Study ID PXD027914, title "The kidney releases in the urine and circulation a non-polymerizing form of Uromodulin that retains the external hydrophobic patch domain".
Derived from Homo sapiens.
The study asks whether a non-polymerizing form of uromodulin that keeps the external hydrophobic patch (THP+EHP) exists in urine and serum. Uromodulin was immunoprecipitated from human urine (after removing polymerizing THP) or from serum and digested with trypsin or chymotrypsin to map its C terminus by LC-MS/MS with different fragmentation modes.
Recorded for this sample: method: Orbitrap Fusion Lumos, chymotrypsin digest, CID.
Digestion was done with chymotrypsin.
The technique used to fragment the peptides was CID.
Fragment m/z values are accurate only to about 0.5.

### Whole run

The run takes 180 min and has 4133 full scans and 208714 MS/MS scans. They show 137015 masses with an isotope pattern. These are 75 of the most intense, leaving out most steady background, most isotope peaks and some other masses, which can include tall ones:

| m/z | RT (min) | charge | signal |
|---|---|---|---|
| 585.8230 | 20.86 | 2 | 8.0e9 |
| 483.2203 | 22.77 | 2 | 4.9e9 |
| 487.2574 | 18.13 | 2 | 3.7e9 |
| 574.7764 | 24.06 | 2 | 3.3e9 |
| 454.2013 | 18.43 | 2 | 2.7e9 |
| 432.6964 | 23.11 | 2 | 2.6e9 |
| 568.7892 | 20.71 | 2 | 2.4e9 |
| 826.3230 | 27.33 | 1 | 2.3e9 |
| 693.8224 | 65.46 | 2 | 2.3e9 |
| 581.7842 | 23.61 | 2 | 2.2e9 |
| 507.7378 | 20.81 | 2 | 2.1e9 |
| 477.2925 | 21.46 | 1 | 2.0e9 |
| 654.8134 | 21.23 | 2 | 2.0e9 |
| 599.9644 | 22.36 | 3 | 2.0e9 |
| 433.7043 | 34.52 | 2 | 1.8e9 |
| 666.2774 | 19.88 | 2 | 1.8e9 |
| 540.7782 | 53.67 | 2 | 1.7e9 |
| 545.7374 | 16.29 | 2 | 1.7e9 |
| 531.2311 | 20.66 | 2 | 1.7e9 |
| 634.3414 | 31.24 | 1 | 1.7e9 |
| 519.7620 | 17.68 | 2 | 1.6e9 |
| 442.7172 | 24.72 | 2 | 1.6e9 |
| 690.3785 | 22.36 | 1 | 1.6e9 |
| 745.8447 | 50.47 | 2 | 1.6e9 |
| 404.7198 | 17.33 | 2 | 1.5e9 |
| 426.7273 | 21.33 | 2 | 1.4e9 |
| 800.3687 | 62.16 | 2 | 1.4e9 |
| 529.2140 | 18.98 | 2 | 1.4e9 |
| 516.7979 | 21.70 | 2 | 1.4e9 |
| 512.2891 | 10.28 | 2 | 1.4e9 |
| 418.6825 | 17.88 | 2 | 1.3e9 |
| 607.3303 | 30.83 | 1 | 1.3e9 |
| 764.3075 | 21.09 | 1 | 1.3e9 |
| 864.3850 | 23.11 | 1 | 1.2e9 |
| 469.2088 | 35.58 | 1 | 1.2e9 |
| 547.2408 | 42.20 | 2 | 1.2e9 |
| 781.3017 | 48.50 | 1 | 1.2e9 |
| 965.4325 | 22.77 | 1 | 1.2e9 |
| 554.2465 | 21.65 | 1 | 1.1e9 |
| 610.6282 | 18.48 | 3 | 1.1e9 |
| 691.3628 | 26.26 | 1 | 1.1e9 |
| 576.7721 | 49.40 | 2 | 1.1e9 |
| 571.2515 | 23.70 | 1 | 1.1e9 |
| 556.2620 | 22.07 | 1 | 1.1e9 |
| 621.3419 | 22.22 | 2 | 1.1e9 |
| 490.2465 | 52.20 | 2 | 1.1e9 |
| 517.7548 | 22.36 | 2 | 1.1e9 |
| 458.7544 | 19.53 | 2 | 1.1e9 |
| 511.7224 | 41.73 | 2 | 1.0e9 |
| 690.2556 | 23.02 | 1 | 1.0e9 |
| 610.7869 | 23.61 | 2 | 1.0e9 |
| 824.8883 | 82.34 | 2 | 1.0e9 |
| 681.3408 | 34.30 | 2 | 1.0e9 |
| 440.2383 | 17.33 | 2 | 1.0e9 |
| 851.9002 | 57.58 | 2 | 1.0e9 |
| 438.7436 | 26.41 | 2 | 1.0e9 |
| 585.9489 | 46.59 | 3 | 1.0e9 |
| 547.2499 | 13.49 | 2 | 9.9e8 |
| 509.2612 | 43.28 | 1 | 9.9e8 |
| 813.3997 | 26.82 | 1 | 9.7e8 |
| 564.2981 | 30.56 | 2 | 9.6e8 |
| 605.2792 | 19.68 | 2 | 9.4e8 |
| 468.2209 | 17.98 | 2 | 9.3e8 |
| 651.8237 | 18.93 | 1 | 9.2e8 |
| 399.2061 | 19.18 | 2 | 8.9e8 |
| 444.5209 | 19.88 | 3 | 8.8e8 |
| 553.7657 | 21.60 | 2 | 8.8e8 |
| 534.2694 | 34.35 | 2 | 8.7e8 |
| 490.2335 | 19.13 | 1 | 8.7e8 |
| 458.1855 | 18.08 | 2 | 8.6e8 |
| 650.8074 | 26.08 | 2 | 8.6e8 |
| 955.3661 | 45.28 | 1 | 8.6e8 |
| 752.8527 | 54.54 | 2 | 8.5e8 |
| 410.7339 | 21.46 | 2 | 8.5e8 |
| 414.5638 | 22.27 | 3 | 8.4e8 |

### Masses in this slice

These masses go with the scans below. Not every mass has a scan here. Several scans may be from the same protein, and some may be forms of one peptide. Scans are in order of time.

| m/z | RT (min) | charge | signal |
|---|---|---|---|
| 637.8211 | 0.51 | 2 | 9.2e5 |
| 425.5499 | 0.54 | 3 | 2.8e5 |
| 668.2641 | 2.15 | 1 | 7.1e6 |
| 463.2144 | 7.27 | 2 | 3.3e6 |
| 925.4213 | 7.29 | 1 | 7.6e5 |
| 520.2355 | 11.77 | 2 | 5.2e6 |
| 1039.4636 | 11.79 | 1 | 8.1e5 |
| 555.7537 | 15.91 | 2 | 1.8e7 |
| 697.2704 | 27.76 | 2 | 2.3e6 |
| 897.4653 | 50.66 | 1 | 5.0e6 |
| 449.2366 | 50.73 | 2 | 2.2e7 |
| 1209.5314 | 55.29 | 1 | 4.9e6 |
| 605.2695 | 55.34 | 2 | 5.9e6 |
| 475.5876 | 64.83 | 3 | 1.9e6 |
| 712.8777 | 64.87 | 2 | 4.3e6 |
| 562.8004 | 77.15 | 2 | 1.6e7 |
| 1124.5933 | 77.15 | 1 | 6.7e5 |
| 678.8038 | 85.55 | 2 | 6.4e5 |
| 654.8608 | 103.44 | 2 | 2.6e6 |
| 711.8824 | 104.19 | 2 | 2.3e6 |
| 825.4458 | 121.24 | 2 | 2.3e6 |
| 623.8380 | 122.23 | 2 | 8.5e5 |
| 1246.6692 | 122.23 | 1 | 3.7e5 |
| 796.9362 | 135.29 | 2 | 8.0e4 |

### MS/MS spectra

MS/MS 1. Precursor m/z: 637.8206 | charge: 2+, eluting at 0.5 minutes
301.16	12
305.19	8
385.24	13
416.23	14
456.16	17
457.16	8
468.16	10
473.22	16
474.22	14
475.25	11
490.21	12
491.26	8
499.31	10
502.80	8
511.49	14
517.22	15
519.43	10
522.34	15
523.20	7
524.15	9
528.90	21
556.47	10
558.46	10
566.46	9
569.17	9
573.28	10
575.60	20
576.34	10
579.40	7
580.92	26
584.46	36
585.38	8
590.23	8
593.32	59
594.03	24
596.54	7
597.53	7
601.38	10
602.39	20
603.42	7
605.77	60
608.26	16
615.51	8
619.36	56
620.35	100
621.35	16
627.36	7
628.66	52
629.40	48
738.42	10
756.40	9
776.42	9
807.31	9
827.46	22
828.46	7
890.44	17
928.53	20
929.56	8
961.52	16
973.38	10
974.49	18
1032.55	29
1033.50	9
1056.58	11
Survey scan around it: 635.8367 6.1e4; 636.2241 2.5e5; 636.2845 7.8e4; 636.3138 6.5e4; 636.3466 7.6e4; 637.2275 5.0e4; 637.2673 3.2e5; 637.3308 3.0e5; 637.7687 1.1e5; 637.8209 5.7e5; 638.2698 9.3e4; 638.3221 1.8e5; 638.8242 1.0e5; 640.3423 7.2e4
Proposed peptides:
1) GGKAANKEATQEA (99%)
Protein: Fructose-bisphosphate aldolase B (ALDOB, P05062)
Ions assigned:
301.16	12	?
305.19	8	?
385.24	13	b5
416.23	14	?
456.16	17	?
457.16	8	?
468.16	10	?
473.22	16	?
474.22	14	?
475.25	11	?
490.21	12	?
491.26	8	?
499.31	10	b6
502.80	8	?
511.49	14	?
517.22	15	?
519.43	10	y5
522.34	15	?
523.20	7	?
524.15	9	?
528.90	21	?
556.47	10	?
558.46	10	?
566.46	9	?
569.17	9	?
573.28	10	?
575.60	20	?
576.34	10	?
579.40	7	?
580.92	26	y11^2
584.46	36	?
585.38	8	?
590.23	8	?
593.32	59	b12^2
594.03	24	?
596.54	7	?
597.53	7	?
601.38	10	?
602.39	20	?
603.42	7	?
605.77	60	?
608.26	16	?
615.51	8	?
619.36	56	?
620.35	100	?
621.35	16	?
627.36	7	b7
628.66	52	prec-H2O^2
629.40	48	?
738.42	10	b8-H2O
756.40	9	b8
776.42	9	y7
807.31	9	?
827.46	22	b9
828.46	7	b9+i
890.44	17	y8
928.53	20	b10
929.56	8	b10+i
961.52	16	y9
973.38	10	?
974.49	18	?
1032.55	29	y10
1033.50	9	y10+i
1056.58	11	b11

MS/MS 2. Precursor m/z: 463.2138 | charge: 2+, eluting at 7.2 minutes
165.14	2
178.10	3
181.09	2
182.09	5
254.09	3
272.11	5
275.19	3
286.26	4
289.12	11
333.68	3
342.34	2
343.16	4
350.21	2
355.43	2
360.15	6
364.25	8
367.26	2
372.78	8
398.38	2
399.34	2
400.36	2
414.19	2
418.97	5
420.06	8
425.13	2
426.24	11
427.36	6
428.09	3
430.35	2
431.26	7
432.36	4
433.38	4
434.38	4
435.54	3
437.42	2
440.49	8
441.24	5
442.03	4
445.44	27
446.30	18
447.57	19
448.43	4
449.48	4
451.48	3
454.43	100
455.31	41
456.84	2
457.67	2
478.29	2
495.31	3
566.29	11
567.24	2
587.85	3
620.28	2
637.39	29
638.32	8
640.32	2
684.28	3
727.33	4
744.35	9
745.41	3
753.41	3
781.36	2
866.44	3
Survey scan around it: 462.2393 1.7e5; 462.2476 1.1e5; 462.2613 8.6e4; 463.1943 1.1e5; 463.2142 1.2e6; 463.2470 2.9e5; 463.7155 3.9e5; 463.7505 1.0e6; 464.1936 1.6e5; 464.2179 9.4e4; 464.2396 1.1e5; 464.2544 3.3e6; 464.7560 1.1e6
Proposed peptides:
1) C[Carbamidomethyl]QAAKGQY (99%)
Protein: Fructose-bisphosphate aldolase B (ALDOB, P05062)
Ions assigned:
165.14	2	?
178.10	3	?
181.09	2	?
182.09	5	y1
254.09	3	?
272.11	5	b2-NH3
275.19	3	?
286.26	4	?
289.12	11	b2
333.68	3	?
342.34	2	?
343.16	4	b3-NH3
350.21	2	y3-NH3
355.43	2	?
360.15	6	b3
364.25	8	?
367.26	2	y3
372.78	8	?
398.38	2	?
399.34	2	?
400.36	2	?
414.19	2	b4-NH3
418.97	5	?
420.06	8	?
425.13	2	?
426.24	11	?
427.36	6	?
428.09	3	?
430.35	2	?
431.26	7	b4
432.36	4	?
433.38	4	?
434.38	4	?
435.54	3	?
437.42	2	?
440.49	8	?
441.24	5	?
442.03	4	?
445.44	27	?
446.30	18	?
447.57	19	?
448.43	4	?
449.48	4	?
451.48	3	?
454.43	100	prec-H2O^2
455.31	41	?
456.84	2	?
457.67	2	?
478.29	2	y4-NH3
495.31	3	y4
566.29	11	y5
567.24	2	y5+i
587.85	3	?
620.28	2	y6-NH3
637.39	29	y6
638.32	8	y6+i
640.32	2	?
684.28	3	?
727.33	4	b7-NH3
744.35	9	b7
745.41	3	b7+i
753.41	3	?
781.36	2	?
866.44	3	?

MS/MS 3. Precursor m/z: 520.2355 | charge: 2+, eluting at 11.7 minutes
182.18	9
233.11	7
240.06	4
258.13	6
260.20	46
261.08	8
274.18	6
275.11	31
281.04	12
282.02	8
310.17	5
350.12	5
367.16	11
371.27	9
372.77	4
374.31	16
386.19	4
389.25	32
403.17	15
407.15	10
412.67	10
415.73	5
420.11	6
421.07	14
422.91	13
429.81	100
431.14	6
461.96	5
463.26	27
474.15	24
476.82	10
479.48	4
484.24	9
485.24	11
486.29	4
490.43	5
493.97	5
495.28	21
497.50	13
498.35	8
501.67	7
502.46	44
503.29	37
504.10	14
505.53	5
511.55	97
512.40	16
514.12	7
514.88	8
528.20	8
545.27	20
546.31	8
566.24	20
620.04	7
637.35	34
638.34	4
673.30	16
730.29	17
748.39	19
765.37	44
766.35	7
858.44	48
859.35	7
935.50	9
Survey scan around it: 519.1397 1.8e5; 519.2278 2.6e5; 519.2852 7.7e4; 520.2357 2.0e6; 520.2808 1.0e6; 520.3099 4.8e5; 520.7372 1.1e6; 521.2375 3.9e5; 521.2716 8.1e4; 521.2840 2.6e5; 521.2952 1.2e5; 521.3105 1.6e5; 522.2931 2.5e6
Compared with scan 2, this peptide measures about 114.04 Da heavier. Shared peaks include that scan's y1, y3, y4, y5 and y6. Shifted by that mass: that scan's b2 to 403.17 (b3 here), b3 to 474.15 (b4 here), b4 to 545.27 (b5 here), b7 to 858.44 (b8 here).
Proposed peptides:
1) NC[Carbamidomethyl]QAAKGQY (99%)
Protein: Fructose-bisphosphate aldolase B (ALDOB, P05062)
Ions assigned:
182.18	9	y1
233.11	7	?
240.06	4	?
258.13	6	b2-NH3
260.20	46	?
261.08	8	?
274.18	6	?
275.11	31	b2
281.04	12	?
282.02	8	?
310.17	5	y2
350.12	5	y3-NH3
367.16	11	y3
371.27	9	?
372.77	4	?
374.31	16	?
386.19	4	b3-NH3
389.25	32	?
403.17	15	b3
407.15	10	?
412.67	10	?
415.73	5	?
420.11	6	?
421.07	14	?
422.91	13	?
429.81	100	b8^2
431.14	6	?
461.96	5	?
463.26	27	y8^2
474.15	24	b4
476.82	10	?
479.48	4	?
484.24	9	?
485.24	11	?
486.29	4	?
490.43	5	?
493.97	5	?
495.28	21	y4
497.50	13	?
498.35	8	?
501.67	7	?
502.46	44	?
503.29	37	?
504.10	14	?
505.53	5	?
511.55	97	prec-H2O^2
512.40	16	?
514.12	7	?
514.88	8	?
528.20	8	b5-NH3
545.27	20	b5
546.31	8	b5+i
566.24	20	y5
620.04	7	?
637.35	34	y6
638.34	4	y6+i
673.30	16	b6
730.29	17	b7
748.39	19	y7-NH3
765.37	44	y7
766.35	7	y7+i
858.44	48	b8
859.35	7	b8+i
935.50	9	?

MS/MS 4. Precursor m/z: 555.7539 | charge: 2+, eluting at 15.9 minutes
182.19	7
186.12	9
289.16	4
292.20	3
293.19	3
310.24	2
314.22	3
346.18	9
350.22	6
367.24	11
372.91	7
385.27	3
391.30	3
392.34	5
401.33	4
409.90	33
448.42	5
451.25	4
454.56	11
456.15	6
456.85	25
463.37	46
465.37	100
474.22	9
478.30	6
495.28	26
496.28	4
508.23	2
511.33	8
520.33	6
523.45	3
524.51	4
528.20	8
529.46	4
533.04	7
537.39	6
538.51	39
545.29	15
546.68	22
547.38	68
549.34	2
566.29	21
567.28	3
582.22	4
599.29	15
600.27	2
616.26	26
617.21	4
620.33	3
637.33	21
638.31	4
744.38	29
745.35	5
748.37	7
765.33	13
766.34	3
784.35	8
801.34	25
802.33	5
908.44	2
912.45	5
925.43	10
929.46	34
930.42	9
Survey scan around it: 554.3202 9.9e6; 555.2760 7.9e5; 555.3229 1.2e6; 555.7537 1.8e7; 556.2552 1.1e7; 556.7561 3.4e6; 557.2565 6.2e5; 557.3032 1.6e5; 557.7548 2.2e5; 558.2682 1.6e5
Compared with scan 3, the neutral mass is about 71.04 Da heavier. The peaks in common include that scan's y1, y2, y3, y4, y5, y6, y7 and y8^2. Moved by the same mass: that scan's b2 to 346.18 (b3 here), b3 to 474.22 (b4 here), b4 to 545.29 (b5 here), b5 to 616.26 (b6 here), b6 to 744.38 (b7 here).
Proposed peptides:
1) ANC[Carbamidomethyl]QAAKGQY (99%)
Protein: Fructose-bisphosphate aldolase B (ALDOB, P05062)
Ions assigned:
182.19	7	y1
186.12	9	b2
289.16	4	?
292.20	3	y2-H2O
293.19	3	y2-NH3
310.24	2	y2
314.22	3	?
346.18	9	b3
350.22	6	y3-NH3
367.24	11	y3
372.91	7	?
385.27	3	?
391.30	3	?
392.34	5	?
401.33	4	?
409.90	33	?
448.42	5	?
451.25	4	?
454.56	11	?
456.15	6	b4-H2O
456.85	25	?
463.37	46	y8^2
465.37	100	b9^2
474.22	9	b4
478.30	6	y4-NH3
495.28	26	y4
496.28	4	y4+i
508.23	2	?
511.33	8	?
520.33	6	y9^2
523.45	3	?
524.51	4	?
528.20	8	b5-NH3
529.46	4	?
533.04	7	?
537.39	6	?
538.51	39	?
545.29	15	b5
546.68	22	prec-H2O^2
547.38	68	?
549.34	2	y5-NH3
566.29	21	y5
567.28	3	y5+i
582.22	4	?
599.29	15	b6-NH3
600.27	2	b6-NH3+i
616.26	26	b6
617.21	4	b6+i
620.33	3	y6-NH3
637.33	21	y6
638.31	4	y6+i
744.38	29	b7
745.35	5	b7+i
748.37	7	y7-NH3
765.33	13	y7
766.34	3	y7+i
784.35	8	b8-NH3
801.34	25	b8
802.33	5	b8+i
908.44	2	y8-NH3
912.45	5	b9-NH3
925.43	10	y8
929.46	34	b9
930.42	9	b9+i

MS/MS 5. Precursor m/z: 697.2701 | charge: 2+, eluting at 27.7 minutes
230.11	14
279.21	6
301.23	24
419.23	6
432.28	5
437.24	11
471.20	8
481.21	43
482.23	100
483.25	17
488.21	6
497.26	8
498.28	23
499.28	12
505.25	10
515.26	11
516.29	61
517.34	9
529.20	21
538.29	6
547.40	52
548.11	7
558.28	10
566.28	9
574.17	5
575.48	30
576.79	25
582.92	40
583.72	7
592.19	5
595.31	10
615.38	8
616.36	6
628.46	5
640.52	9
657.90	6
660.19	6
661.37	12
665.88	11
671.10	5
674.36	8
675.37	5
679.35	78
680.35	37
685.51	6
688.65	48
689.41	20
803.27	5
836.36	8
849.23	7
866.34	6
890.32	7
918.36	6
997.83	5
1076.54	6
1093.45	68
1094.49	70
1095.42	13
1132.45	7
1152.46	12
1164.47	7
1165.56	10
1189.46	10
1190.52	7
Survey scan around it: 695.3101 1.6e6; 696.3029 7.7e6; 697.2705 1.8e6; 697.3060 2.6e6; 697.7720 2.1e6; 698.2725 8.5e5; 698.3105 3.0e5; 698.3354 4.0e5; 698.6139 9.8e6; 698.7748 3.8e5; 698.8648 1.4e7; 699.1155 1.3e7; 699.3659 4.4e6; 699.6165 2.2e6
Proposed peptides:
1) NDAPC[Carbamidomethyl]DSEKDGW (99%)
Protein: C-type lectin domain family 4 member G (CLEC4G, Q6UXB4)
Ions assigned:
230.11	14	b2
279.21	6	?
301.23	24	b3
419.23	6	?
432.28	5	?
437.24	11	?
471.20	8	?
481.21	43	?
482.23	100	?
483.25	17	?
488.21	6	y4-NH3
497.26	8	?
498.28	23	?
499.28	12	?
505.25	10	y4
515.26	11	?
516.29	61	?
517.34	9	?
529.20	21	?
538.29	6	?
547.40	52	y9^2
548.11	7	?
558.28	10	b5
566.28	9	?
574.17	5	?
575.48	30	?
576.79	25	?
582.92	40	y10^2
583.72	7	?
592.19	5	?
595.31	10	b11^2
615.38	8	?
616.36	6	?
628.46	5	?
640.52	9	y11^2
657.90	6	?
660.19	6	?
661.37	12	?
665.88	11	?
671.10	5	?
674.36	8	?
675.37	5	?
679.35	78	?
680.35	37	?
685.51	6	?
688.65	48	prec-H2O^2
689.41	20	?
803.27	5	?
836.36	8	y7
849.23	7	?
866.34	6	?
890.32	7	?
918.36	6	?
997.83	5	?
1076.54	6	y9-NH3
1093.45	68	y9
1094.49	70	?
1095.42	13	?
1132.45	7	b10
1152.46	12	?
1164.47	7	y10
1165.56	10	?
1189.46	10	b11
1190.52	7	b11+i

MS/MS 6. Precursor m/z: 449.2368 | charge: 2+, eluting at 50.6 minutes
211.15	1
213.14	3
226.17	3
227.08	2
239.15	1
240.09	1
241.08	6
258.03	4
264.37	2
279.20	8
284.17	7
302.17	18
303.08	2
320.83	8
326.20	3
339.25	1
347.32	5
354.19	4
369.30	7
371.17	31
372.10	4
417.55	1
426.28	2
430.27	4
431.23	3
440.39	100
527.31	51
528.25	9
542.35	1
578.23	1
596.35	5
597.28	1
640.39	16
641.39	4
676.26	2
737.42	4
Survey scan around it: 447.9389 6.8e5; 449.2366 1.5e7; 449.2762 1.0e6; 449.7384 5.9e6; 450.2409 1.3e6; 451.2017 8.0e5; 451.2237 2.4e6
Proposed peptides:
1) C[Carbamidomethyl]PLPKPW (99%)
Protein: Fructose-bisphosphate aldolase B (ALDOB, P05062)
Ions assigned:
211.15	1	?
213.14	3	?
226.17	3	?
227.08	2	?
239.15	1	?
240.09	1	?
241.08	6	b2-NH3
258.03	4	b2
264.37	2	?
279.20	8	?
284.17	7	y2-H2O
302.17	18	y2
303.08	2	?
320.83	8	y5^2
326.20	3	?
339.25	1	?
347.32	5	?
354.19	4	b3-NH3
369.30	7	y6^2
371.17	31	b3
372.10	4	b3+i
417.55	1	?
426.28	2	?
430.27	4	y3
431.23	3	?
440.39	100	prec-H2O^2
527.31	51	y4
528.25	9	y4+i
542.35	1	?
578.23	1	?
596.35	5	b5
597.28	1	b5+i
640.39	16	y5
641.39	4	y5+i
676.26	2	?
737.42	4	y6

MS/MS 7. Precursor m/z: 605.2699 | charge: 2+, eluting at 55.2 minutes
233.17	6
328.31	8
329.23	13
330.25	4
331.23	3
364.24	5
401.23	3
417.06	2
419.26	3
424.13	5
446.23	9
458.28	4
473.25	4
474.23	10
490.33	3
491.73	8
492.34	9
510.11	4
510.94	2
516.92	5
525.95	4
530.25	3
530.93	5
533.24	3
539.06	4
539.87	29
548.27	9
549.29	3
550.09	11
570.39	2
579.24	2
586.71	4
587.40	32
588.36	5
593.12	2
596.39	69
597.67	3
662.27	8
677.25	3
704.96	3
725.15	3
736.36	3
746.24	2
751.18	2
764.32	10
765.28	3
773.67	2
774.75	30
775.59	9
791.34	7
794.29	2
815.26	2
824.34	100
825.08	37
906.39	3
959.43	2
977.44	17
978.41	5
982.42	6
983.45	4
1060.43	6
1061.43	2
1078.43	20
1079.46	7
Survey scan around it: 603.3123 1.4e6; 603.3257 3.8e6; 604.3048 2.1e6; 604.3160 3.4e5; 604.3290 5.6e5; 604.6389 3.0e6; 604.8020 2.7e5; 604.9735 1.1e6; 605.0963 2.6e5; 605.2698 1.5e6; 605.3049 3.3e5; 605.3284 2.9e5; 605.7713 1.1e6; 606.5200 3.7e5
Proposed peptides:
1) LSGGMSEEDATL (99%)
Protein: Fructose-bisphosphate aldolase B (ALDOB, P05062)
Ions assigned:
233.17	6	y2
328.31	8	?
329.23	13	?
330.25	4	?
331.23	3	?
364.24	5	?
401.23	3	y4-H2O
417.06	2	?
419.26	3	y4
424.13	5	?
446.23	9	b5
458.28	4	?
473.25	4	?
474.23	10	?
490.33	3	?
491.73	8	?
492.34	9	?
510.11	4	?
510.94	2	?
516.92	5	?
525.95	4	?
530.25	3	y5-H2O
530.93	5	?
533.24	3	b6
539.06	4	?
539.87	29	?
548.27	9	y5
549.29	3	y5+i
550.09	11	?
570.39	2	?
579.24	2	?
586.71	4	?
587.40	32	?
588.36	5	?
593.12	2	?
596.39	69	prec-H2O^2
597.67	3	?
662.27	8	b7
677.25	3	y6
704.96	3	?
725.15	3	?
736.36	3	?
746.24	2	y7-H2O
751.18	2	?
764.32	10	y7
765.28	3	y7+i
773.67	2	?
774.75	30	?
775.59	9	?
791.34	7	b8
794.29	2	?
815.26	2	?
824.34	100	?
825.08	37	?
906.39	3	b9
959.43	2	b10-H2O
977.44	17	b10
978.41	5	b10+i
982.42	6	?
983.45	4	?
1060.43	6	b11-H2O
1061.43	2	?
1078.43	20	b11
1079.46	7	b11+i

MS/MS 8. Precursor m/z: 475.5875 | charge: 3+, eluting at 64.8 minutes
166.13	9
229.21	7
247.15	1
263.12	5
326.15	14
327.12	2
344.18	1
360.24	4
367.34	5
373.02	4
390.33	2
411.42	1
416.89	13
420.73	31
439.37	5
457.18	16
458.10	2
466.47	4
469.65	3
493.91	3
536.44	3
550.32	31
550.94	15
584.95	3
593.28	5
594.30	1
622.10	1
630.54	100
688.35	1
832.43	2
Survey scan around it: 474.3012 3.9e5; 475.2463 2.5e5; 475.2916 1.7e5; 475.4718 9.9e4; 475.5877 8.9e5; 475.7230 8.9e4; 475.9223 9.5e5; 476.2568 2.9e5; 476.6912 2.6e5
Proposed peptides:
1) HRTVPAAVPGIC[Carbamidomethyl]F (99%)
Protein: Fructose-bisphosphate aldolase B (ALDOB, P05062)
Ions assigned:
166.13	9	y1
229.21	7	?
247.15	1	?
263.12	5	?
326.15	14	y2
327.12	2	?
344.18	1	?
360.24	4	?
367.34	5	?
373.02	4	?
390.33	2	?
411.42	1	?
416.89	13	b8^2
420.73	31	b12^3
439.37	5	y3
457.18	16	y9-H2O^2 or b9-NH3^2
458.10	2	?
466.47	4	?
469.65	3	prec-H2O^3
493.91	3	b10^2
536.44	3	?
550.32	31	b11^2
550.94	15	?
584.95	3	?
593.28	5	y5
594.30	1	y5+i
622.10	1	?
630.54	100	b12^2
688.35	1	?
832.43	2	b8

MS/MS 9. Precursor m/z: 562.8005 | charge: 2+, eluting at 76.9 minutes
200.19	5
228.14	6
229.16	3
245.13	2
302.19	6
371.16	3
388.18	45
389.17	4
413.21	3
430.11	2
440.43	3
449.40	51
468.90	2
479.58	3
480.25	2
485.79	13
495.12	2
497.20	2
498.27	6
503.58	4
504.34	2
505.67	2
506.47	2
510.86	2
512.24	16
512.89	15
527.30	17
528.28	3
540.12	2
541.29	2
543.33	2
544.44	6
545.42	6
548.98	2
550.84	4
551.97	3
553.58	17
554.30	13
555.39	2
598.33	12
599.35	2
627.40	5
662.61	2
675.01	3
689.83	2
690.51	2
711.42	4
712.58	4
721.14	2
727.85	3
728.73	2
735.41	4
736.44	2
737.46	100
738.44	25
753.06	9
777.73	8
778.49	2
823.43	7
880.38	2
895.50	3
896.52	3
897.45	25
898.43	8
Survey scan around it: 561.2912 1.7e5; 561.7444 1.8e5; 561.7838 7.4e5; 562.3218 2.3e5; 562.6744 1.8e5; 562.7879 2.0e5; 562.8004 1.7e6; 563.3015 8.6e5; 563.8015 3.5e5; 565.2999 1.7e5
Relative to scan 6, this peptide measures about 227.13 Da heavier. The peaks in common include scan 6's y2, y4 and y6. Moved by the same mass: that scan's b3 to 598.33 (b5 here), b5 to 823.43 (b7 here).
Proposed peptides:
1) NLC[Carbamidomethyl]PLPKPW (99%)
Protein: Fructose-bisphosphate aldolase B (ALDOB, P05062)
Ions assigned:
200.19	5	a2
228.14	6	b2
229.16	3	?
245.13	2	?
302.19	6	y2
371.16	3	b3-NH3
388.18	45	b3
389.17	4	b3+i
413.21	3	y3-NH3
430.11	2	?
440.43	3	?
449.40	51	y7^2
468.90	2	?
479.58	3	?
480.25	2	?
485.79	13	?
495.12	2	?
497.20	2	?
498.27	6	?
503.58	4	?
504.34	2	?
505.67	2	?
506.47	2	?
510.86	2	?
512.24	16	?
512.89	15	?
527.30	17	y4
528.28	3	y4+i
540.12	2	?
541.29	2	?
543.33	2	?
544.44	6	?
545.42	6	?
548.98	2	?
550.84	4	?
551.97	3	?
553.58	17	prec-H2O^2
554.30	13	?
555.39	2	?
598.33	12	b5
599.35	2	b5+i
627.40	5	?
662.61	2	?
675.01	3	?
689.83	2	?
690.51	2	?
711.42	4	?
712.58	4	?
721.14	2	?
727.85	3	?
728.73	2	?
735.41	4	?
736.44	2	?
737.46	100	y6
738.44	25	y6+i
753.06	9	?
777.73	8	?
778.49	2	?
823.43	7	b7
880.38	2	?
895.50	3	?
896.52	3	?
897.45	25	y7
898.43	8	y7+i

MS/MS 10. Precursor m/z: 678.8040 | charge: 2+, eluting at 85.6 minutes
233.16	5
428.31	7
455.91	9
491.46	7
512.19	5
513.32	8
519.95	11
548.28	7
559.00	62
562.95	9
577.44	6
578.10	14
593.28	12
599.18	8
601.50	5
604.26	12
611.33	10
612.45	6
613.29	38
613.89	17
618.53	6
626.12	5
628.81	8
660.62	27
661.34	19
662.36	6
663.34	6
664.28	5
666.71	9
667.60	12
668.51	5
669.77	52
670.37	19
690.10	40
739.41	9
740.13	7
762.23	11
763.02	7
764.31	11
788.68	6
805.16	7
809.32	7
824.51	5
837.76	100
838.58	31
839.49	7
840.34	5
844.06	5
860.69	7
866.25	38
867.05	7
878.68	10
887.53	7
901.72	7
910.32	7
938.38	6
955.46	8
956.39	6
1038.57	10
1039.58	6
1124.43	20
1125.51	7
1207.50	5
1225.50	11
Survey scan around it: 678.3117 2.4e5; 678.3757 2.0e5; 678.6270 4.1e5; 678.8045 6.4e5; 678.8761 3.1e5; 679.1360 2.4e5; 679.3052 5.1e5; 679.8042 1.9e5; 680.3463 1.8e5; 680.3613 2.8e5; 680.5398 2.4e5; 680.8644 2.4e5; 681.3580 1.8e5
Against scan 7, this peptide measures about 147.07 Da heavier. Shared peaks include scan 7's y5 and y7. Moved by the same mass: that scan's b5 to 593.28 (b6 here), b7 to 809.32 (b8 here), b8 to 938.38 (b9 here), b10 to 1124.43 (b11 here), b11 to 1225.50 (b12 here).
Proposed peptides:
1) FLSGGMSEEDATL (90%)
Protein: Fructose-bisphosphate aldolase B (ALDOB, P05062)
Ions assigned:
233.16	5	?
428.31	7	?
455.91	9	?
491.46	7	?
512.19	5	?
513.32	8	?
519.95	11	?
548.28	7	y5
559.00	62	?
562.95	9	?
577.44	6	?
578.10	14	?
593.28	12	b6
599.18	8	?
601.50	5	?
604.26	12	?
611.33	10	?
612.45	6	?
613.29	38	?
613.89	17	?
618.53	6	?
626.12	5	?
628.81	8	?
660.62	27	?
661.34	19	?
662.36	6	?
663.34	6	?
664.28	5	?
666.71	9	?
667.60	12	?
668.51	5	?
669.77	52	prec-H2O^2
670.37	19	?
690.10	40	?
739.41	9	?
740.13	7	?
762.23	11	?
763.02	7	?
764.31	11	y7
788.68	6	?
805.16	7	?
809.32	7	b8
824.51	5	?
837.76	100	?
838.58	31	?
839.49	7	?
840.34	5	?
844.06	5	?
860.69	7	?
866.25	38	?
867.05	7	?
878.68	10	?
887.53	7	?
901.72	7	?
910.32	7	a9
938.38	6	b9
955.46	8	?
956.39	6	?
1038.57	10	?
1039.58	6	?
1124.43	20	b11
1125.51	7	b11+i
1207.50	5	b12-H2O
1225.50	11	b12

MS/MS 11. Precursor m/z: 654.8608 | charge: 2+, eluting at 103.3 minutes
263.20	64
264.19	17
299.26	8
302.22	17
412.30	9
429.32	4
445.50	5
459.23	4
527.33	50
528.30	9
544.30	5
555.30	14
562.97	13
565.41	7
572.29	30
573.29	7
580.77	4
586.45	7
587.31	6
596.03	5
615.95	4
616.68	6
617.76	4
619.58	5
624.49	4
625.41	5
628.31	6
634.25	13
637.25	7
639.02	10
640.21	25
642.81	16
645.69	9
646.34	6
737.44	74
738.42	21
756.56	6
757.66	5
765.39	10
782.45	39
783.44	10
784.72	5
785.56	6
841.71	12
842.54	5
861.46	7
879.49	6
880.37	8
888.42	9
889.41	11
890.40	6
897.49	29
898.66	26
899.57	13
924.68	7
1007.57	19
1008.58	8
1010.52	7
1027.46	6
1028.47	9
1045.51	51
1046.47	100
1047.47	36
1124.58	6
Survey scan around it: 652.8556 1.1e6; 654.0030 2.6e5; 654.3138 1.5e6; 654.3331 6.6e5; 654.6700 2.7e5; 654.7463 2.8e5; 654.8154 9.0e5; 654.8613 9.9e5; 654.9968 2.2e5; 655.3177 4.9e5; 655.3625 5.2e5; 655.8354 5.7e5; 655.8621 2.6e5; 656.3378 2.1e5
Compared with scan 9, this peptide measures about 184.12 Da heavier. The peaks in common include that scan's y2, y4, y6 and y7. Shifted by that mass: scan 9's b2 to 412.30 (b4 here), b3 to 572.29 (b5 here), b5 to 782.45 (b7 here), b7 to 1007.57 (b9 here).
Proposed peptides:
1) AINLC[Carbamidomethyl]PLPKPW (99%)
Protein: Fructose-bisphosphate aldolase B (ALDOB, P05062)
Ions assigned:
263.20	64	?
264.19	17	?
299.26	8	b3
302.22	17	y2
412.30	9	b4
429.32	4	?
445.50	5	?
459.23	4	?
527.33	50	y4
528.30	9	y4+i
544.30	5	?
555.30	14	b5-NH3
562.97	13	y9^2
565.41	7	?
572.29	30	b5
573.29	7	b5+i
580.77	4	?
586.45	7	?
587.31	6	?
596.03	5	?
615.95	4	?
616.68	6	?
617.76	4	?
619.58	5	?
624.49	4	?
625.41	5	?
628.31	6	?
634.25	13	?
637.25	7	?
639.02	10	?
640.21	25	?
642.81	16	?
645.69	9	prec-H2O^2
646.34	6	?
737.44	74	y6
738.42	21	y6+i
756.56	6	?
757.66	5	?
765.39	10	b7-NH3
782.45	39	b7
783.44	10	b7+i
784.72	5	?
785.56	6	?
841.71	12	?
842.54	5	?
861.46	7	b8-H2O
879.49	6	b8
880.37	8	y7-NH3
888.42	9	?
889.41	11	?
890.40	6	?
897.49	29	y7
898.66	26	?
899.57	13	?
924.68	7	?
1007.57	19	b9
1008.58	8	b9+i
1010.52	7	y8
1027.46	6	?
1028.47	9	?
1045.51	51	?
1046.47	100	?
1047.47	36	?
1124.58	6	y9

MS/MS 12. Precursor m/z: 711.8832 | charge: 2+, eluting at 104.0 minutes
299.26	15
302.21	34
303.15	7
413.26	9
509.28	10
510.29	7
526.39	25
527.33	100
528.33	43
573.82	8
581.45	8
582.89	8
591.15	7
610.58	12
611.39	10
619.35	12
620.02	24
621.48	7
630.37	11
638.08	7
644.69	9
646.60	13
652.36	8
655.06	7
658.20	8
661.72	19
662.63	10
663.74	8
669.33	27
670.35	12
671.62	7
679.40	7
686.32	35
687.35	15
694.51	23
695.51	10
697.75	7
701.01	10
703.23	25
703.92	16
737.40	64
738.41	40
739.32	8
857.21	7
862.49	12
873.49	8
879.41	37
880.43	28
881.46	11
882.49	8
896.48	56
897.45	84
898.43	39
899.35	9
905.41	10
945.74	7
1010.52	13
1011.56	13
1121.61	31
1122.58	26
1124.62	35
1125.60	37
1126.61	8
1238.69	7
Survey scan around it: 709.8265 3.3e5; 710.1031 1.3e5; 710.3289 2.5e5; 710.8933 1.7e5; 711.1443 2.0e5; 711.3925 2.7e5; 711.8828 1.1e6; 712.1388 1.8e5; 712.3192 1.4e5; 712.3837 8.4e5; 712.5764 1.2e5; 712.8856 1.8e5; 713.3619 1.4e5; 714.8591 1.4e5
Compared with scan 11, the neutral mass is about 114.04 Da heavier. The peaks in common include that scan's y2, y4, y6, y7, y8 and y9. Shifted by that mass: that scan's b3 to 413.26 (b4 here), b4 to 526.39 (b5 here), b5 to 686.32 (b6 here), b7 to 896.48 (b8 here), b9 to 1121.61 (b10 here).
Proposed peptides:
1) NAINLC[Carbamidomethyl]PLPKPW (99%)
Protein: Fructose-bisphosphate aldolase B (ALDOB, P05062)
Ions assigned:
299.26	15	b3
302.21	34	y2
303.15	7	?
413.26	9	b4
509.28	10	b5-NH3 or y4-H2O
510.29	7	?
526.39	25	b5
527.33	100	y4
528.33	43	y4+i
573.82	8	?
581.45	8	?
582.89	8	?
591.15	7	?
610.58	12	?
611.39	10	?
619.35	12	y10^2
620.02	24	?
621.48	7	?
630.37	11	?
638.08	7	?
644.69	9	?
646.60	13	?
652.36	8	?
655.06	7	y11^2
658.20	8	?
661.72	19	?
662.63	10	?
663.74	8	?
669.33	27	b6-NH3
670.35	12	b6-NH3+i
671.62	7	?
679.40	7	?
686.32	35	b6
687.35	15	b6+i
694.51	23	?
695.51	10	?
697.75	7	?
701.01	10	?
703.23	25	?
703.92	16	?
737.40	64	y6
738.41	40	y6+i
739.32	8	?
857.21	7	?
862.49	12	?
873.49	8	?
879.41	37	b8-NH3
880.43	28	?
881.46	11	?
882.49	8	?
896.48	56	b8
897.45	84	y7
898.43	39	y7+i
899.35	9	?
905.41	10	?
945.74	7	?
1010.52	13	y8
1011.56	13	?
1121.61	31	b10
1122.58	26	b10+i
1124.62	35	y9
1125.60	37	?
1126.61	8	?
1238.69	7	?

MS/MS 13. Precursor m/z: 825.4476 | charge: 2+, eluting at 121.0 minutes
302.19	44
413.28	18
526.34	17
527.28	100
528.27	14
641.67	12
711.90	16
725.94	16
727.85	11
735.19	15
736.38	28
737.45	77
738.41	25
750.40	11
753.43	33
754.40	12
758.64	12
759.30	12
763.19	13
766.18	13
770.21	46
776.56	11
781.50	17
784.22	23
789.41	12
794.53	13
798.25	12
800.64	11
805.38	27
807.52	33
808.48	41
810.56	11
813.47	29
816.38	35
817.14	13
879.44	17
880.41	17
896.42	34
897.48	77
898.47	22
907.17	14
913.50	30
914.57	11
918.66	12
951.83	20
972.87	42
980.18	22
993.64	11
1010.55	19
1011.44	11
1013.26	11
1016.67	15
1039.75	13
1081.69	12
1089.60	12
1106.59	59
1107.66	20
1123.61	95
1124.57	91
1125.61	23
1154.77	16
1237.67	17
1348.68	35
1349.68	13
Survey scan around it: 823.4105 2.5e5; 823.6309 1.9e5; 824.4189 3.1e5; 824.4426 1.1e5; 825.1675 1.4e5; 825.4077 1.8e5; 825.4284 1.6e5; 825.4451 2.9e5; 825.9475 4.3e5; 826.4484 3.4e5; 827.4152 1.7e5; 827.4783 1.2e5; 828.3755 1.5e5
Relative to scan 12, the neutral mass is about 227.13 Da heavier. Shared peaks include scan 12's y2, y4, y6, y7 and y9. Moved by the same mass: that scan's b3 to 526.34 (b5 here), b5 to 753.43 (b7 here), b6 to 913.50 (b8 here), b8 to 1123.61 (b10 here), b10 to 1348.68 (b12 here).
Proposed peptides:
1) NLNAINLC[Carbamidomethyl]PLPKPW (99%)
Protein: Fructose-bisphosphate aldolase B (ALDOB, P05062)
Ions assigned:
302.19	44	y2
413.28	18	b4 or y3-NH3
526.34	17	b5
527.28	100	y4
528.27	14	y4+i
641.67	12	?
711.90	16	y12^2
725.94	16	?
727.85	11	?
735.19	15	?
736.38	28	b7-NH3
737.45	77	y6
738.41	25	y6+i
750.40	11	?
753.43	33	b7
754.40	12	b7+i
758.64	12	?
759.30	12	?
763.19	13	?
766.18	13	?
770.21	46	?
776.56	11	?
781.50	17	?
784.22	23	?
789.41	12	?
794.53	13	?
798.25	12	?
800.64	11	?
805.38	27	?
807.52	33	?
808.48	41	?
810.56	11	?
813.47	29	?
816.38	35	prec-H2O^2
817.14	13	?
879.44	17	?
880.41	17	?
896.42	34	b8-NH3
897.48	77	y7
898.47	22	y7+i
907.17	14	?
913.50	30	b8
914.57	11	b8+i
918.66	12	?
951.83	20	?
972.87	42	?
980.18	22	?
993.64	11	?
1010.55	19	y8 or b9
1011.44	11	?
1013.26	11	?
1016.67	15	?
1039.75	13	?
1081.69	12	?
1089.60	12	?
1106.59	59	?
1107.66	20	?
1123.61	95	b10
1124.57	91	y9
1125.61	23	y9+i
1154.77	16	?
1237.67	17	y10
1348.68	35	b12
1349.68	13	b12+i

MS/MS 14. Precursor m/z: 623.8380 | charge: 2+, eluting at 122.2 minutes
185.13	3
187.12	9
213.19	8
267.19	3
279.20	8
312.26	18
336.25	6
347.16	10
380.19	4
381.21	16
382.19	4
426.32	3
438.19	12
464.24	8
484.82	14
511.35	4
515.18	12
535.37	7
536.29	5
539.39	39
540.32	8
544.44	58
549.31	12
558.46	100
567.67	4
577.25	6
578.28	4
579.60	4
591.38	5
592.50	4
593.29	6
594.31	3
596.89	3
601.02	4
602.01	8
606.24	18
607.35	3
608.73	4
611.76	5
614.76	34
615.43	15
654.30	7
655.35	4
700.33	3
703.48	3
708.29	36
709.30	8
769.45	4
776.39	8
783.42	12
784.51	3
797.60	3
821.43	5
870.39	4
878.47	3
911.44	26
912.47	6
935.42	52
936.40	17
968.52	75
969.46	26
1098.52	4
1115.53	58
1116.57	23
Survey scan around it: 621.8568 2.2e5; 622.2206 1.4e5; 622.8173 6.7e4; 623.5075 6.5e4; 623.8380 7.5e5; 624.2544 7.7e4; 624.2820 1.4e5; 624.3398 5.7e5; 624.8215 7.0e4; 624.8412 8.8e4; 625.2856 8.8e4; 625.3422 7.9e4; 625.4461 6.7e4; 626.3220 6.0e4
Proposed peptides:
1) VIVGGLDEQGFL (99%)
Protein: C-type lectin domain family 4 member G (CLEC4G, Q6UXB4)
Ions assigned:
185.13	3	a2
187.12	9	?
213.19	8	b2
267.19	3	?
279.20	8	y2
312.26	18	b3
336.25	6	y3
347.16	10	?
380.19	4	?
381.21	16	?
382.19	4	?
426.32	3	b5
438.19	12	?
464.24	8	y4
484.82	14	?
511.35	4	a6
515.18	12	?
535.37	7	?
536.29	5	?
539.39	39	b6
540.32	8	b6+i
544.44	58	?
549.31	12	?
558.46	100	?
567.67	4	?
577.25	6	?
578.28	4	?
579.60	4	?
591.38	5	?
592.50	4	?
593.29	6	y5
594.31	3	y5+i
596.89	3	?
601.02	4	?
602.01	8	?
606.24	18	?
607.35	3	?
608.73	4	?
611.76	5	?
614.76	34	prec-H2O^2
615.43	15	?
654.30	7	b7
655.35	4	?
700.33	3	?
703.48	3	?
708.29	36	y6
709.30	8	y6+i
769.45	4	?
776.39	8	?
783.42	12	b8
784.51	3	b8+i
797.60	3	?
821.43	5	y7
870.39	4	?
878.47	3	y8
911.44	26	b9
912.47	6	b9+i
935.42	52	y9
936.40	17	y9+i
968.52	75	b10
969.46	26	b10+i
1098.52	4	b11-NH3
1115.53	58	b11
1116.57	23	b11+i

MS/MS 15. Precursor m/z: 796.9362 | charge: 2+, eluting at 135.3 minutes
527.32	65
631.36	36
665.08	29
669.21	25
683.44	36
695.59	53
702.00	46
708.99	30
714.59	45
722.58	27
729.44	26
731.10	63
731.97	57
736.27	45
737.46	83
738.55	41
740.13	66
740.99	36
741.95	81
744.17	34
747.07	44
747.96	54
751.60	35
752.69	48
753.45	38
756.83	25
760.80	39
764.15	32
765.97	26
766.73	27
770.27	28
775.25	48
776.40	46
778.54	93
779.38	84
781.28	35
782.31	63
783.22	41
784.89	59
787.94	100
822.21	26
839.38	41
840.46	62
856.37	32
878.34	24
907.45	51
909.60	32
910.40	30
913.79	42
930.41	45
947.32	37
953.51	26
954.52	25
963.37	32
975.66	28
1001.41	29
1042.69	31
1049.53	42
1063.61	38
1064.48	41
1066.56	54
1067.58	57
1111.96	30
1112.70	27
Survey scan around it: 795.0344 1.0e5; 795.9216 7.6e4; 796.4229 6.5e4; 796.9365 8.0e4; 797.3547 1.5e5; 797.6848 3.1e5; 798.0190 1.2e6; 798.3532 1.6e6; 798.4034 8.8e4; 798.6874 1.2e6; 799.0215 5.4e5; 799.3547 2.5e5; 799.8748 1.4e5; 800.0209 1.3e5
Against scan 13, the neutral mass is about 57.02 Da lighter. Shared peaks include that scan's y4 and y6. Moved by the same mass, divided by the ion's charge: scan 13's b8 to 856.37, b10 to 1066.56, y7 to 840.46, y9 to 1067.58, y12^2 to 683.44.
Proposed peptides:
1) NLNAINLCPLPKPW (99%)
Protein: Fructose-bisphosphate aldolase B (ALDOB, P05062)
Ions assigned:
527.32	65	y4
631.36	36	?
665.08	29	?
669.21	25	?
683.44	36	y12^2
695.59	53	?
702.00	46	?
708.99	30	?
714.59	45	?
722.58	27	?
729.44	26	?
731.10	63	?
731.97	57	?
736.27	45	?
737.46	83	y6
738.55	41	y6+i
740.13	66	y13^2
740.99	36	?
741.95	81	?
744.17	34	?
747.07	44	?
747.96	54	?
751.60	35	?
752.69	48	?
753.45	38	?
756.83	25	?
760.80	39	?
764.15	32	?
765.97	26	?
766.73	27	?
770.27	28	?
775.25	48	?
776.40	46	?
778.54	93	?
779.38	84	?
781.28	35	?
782.31	63	?
783.22	41	?
784.89	59	?
787.94	100	prec-H2O^2
822.21	26	?
839.38	41	?
840.46	62	y7
856.37	32	b8
878.34	24	?
907.45	51	?
909.60	32	?
910.40	30	?
913.79	42	?
930.41	45	?
947.32	37	?
953.51	26	y8 or b9
954.52	25	?
963.37	32	?
975.66	28	?
1001.41	29	?
1042.69	31	?
1049.53	42	?
1063.61	38	?
1064.48	41	?
1066.56	54	b10
1067.58	57	y9
1111.96	30	?
1112.70	27	?

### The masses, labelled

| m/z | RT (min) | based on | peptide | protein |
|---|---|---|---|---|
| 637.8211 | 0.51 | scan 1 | GGKAANKEATQEA | ALDOB |
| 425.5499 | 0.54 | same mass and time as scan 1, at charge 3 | GGKAANKEATQEA | ALDOB |
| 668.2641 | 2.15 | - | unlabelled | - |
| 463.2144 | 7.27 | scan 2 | C[Carbamidomethyl]QAAKGQY | ALDOB |
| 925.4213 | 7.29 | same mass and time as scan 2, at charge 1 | C[Carbamidomethyl]QAAKGQY | ALDOB |
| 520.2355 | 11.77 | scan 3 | NC[Carbamidomethyl]QAAKGQY | ALDOB |
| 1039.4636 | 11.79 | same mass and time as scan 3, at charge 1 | NC[Carbamidomethyl]QAAKGQY | ALDOB |
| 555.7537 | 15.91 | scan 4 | ANC[Carbamidomethyl]QAAKGQY | ALDOB |
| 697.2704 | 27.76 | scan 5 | NDAPC[Carbamidomethyl]DSEKDGW | CLEC4G |
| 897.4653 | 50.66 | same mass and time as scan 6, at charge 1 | C[Carbamidomethyl]PLPKPW | ALDOB |
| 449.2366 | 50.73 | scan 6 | C[Carbamidomethyl]PLPKPW | ALDOB |
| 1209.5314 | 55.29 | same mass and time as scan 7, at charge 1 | LSGGMSEEDATL | ALDOB |
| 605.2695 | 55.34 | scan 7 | LSGGMSEEDATL | ALDOB |
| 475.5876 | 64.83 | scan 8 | HRTVPAAVPGIC[Carbamidomethyl]F | ALDOB |
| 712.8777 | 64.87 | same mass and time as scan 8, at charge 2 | HRTVPAAVPGIC[Carbamidomethyl]F | ALDOB |
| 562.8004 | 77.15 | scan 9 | NLC[Carbamidomethyl]PLPKPW | ALDOB |
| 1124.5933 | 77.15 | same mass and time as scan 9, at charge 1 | NLC[Carbamidomethyl]PLPKPW | ALDOB |
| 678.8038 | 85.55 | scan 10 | FLSGGMSEEDATL | ALDOB |
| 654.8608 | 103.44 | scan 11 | AINLC[Carbamidomethyl]PLPKPW | ALDOB |
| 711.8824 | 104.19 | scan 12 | NAINLC[Carbamidomethyl]PLPKPW | ALDOB |
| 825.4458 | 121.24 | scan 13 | NLNAINLC[Carbamidomethyl]PLPKPW | ALDOB |
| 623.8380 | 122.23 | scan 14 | VIVGGLDEQGFL | CLEC4G |
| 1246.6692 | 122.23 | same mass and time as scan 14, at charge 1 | VIVGGLDEQGFL | CLEC4G |
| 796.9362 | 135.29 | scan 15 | NLNAINLCPLPKPW | ALDOB |

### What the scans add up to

- Scans 1, 2, 3, 4, 6, 7, 8, 9, 10, 11, 12, 13 and 15: 12 peptides of Fructose-bisphosphate aldolase B (ALDOB, P05062). These scans cover residues 258-296, 315-327 and 334-343 of its 364 residues.
- Scans 5 and 14: 2 peptides of C-type lectin domain family 4 member G (CLEC4G, Q6UXB4). These scans cover residues 201-212 and 274-285 of its 293 residues.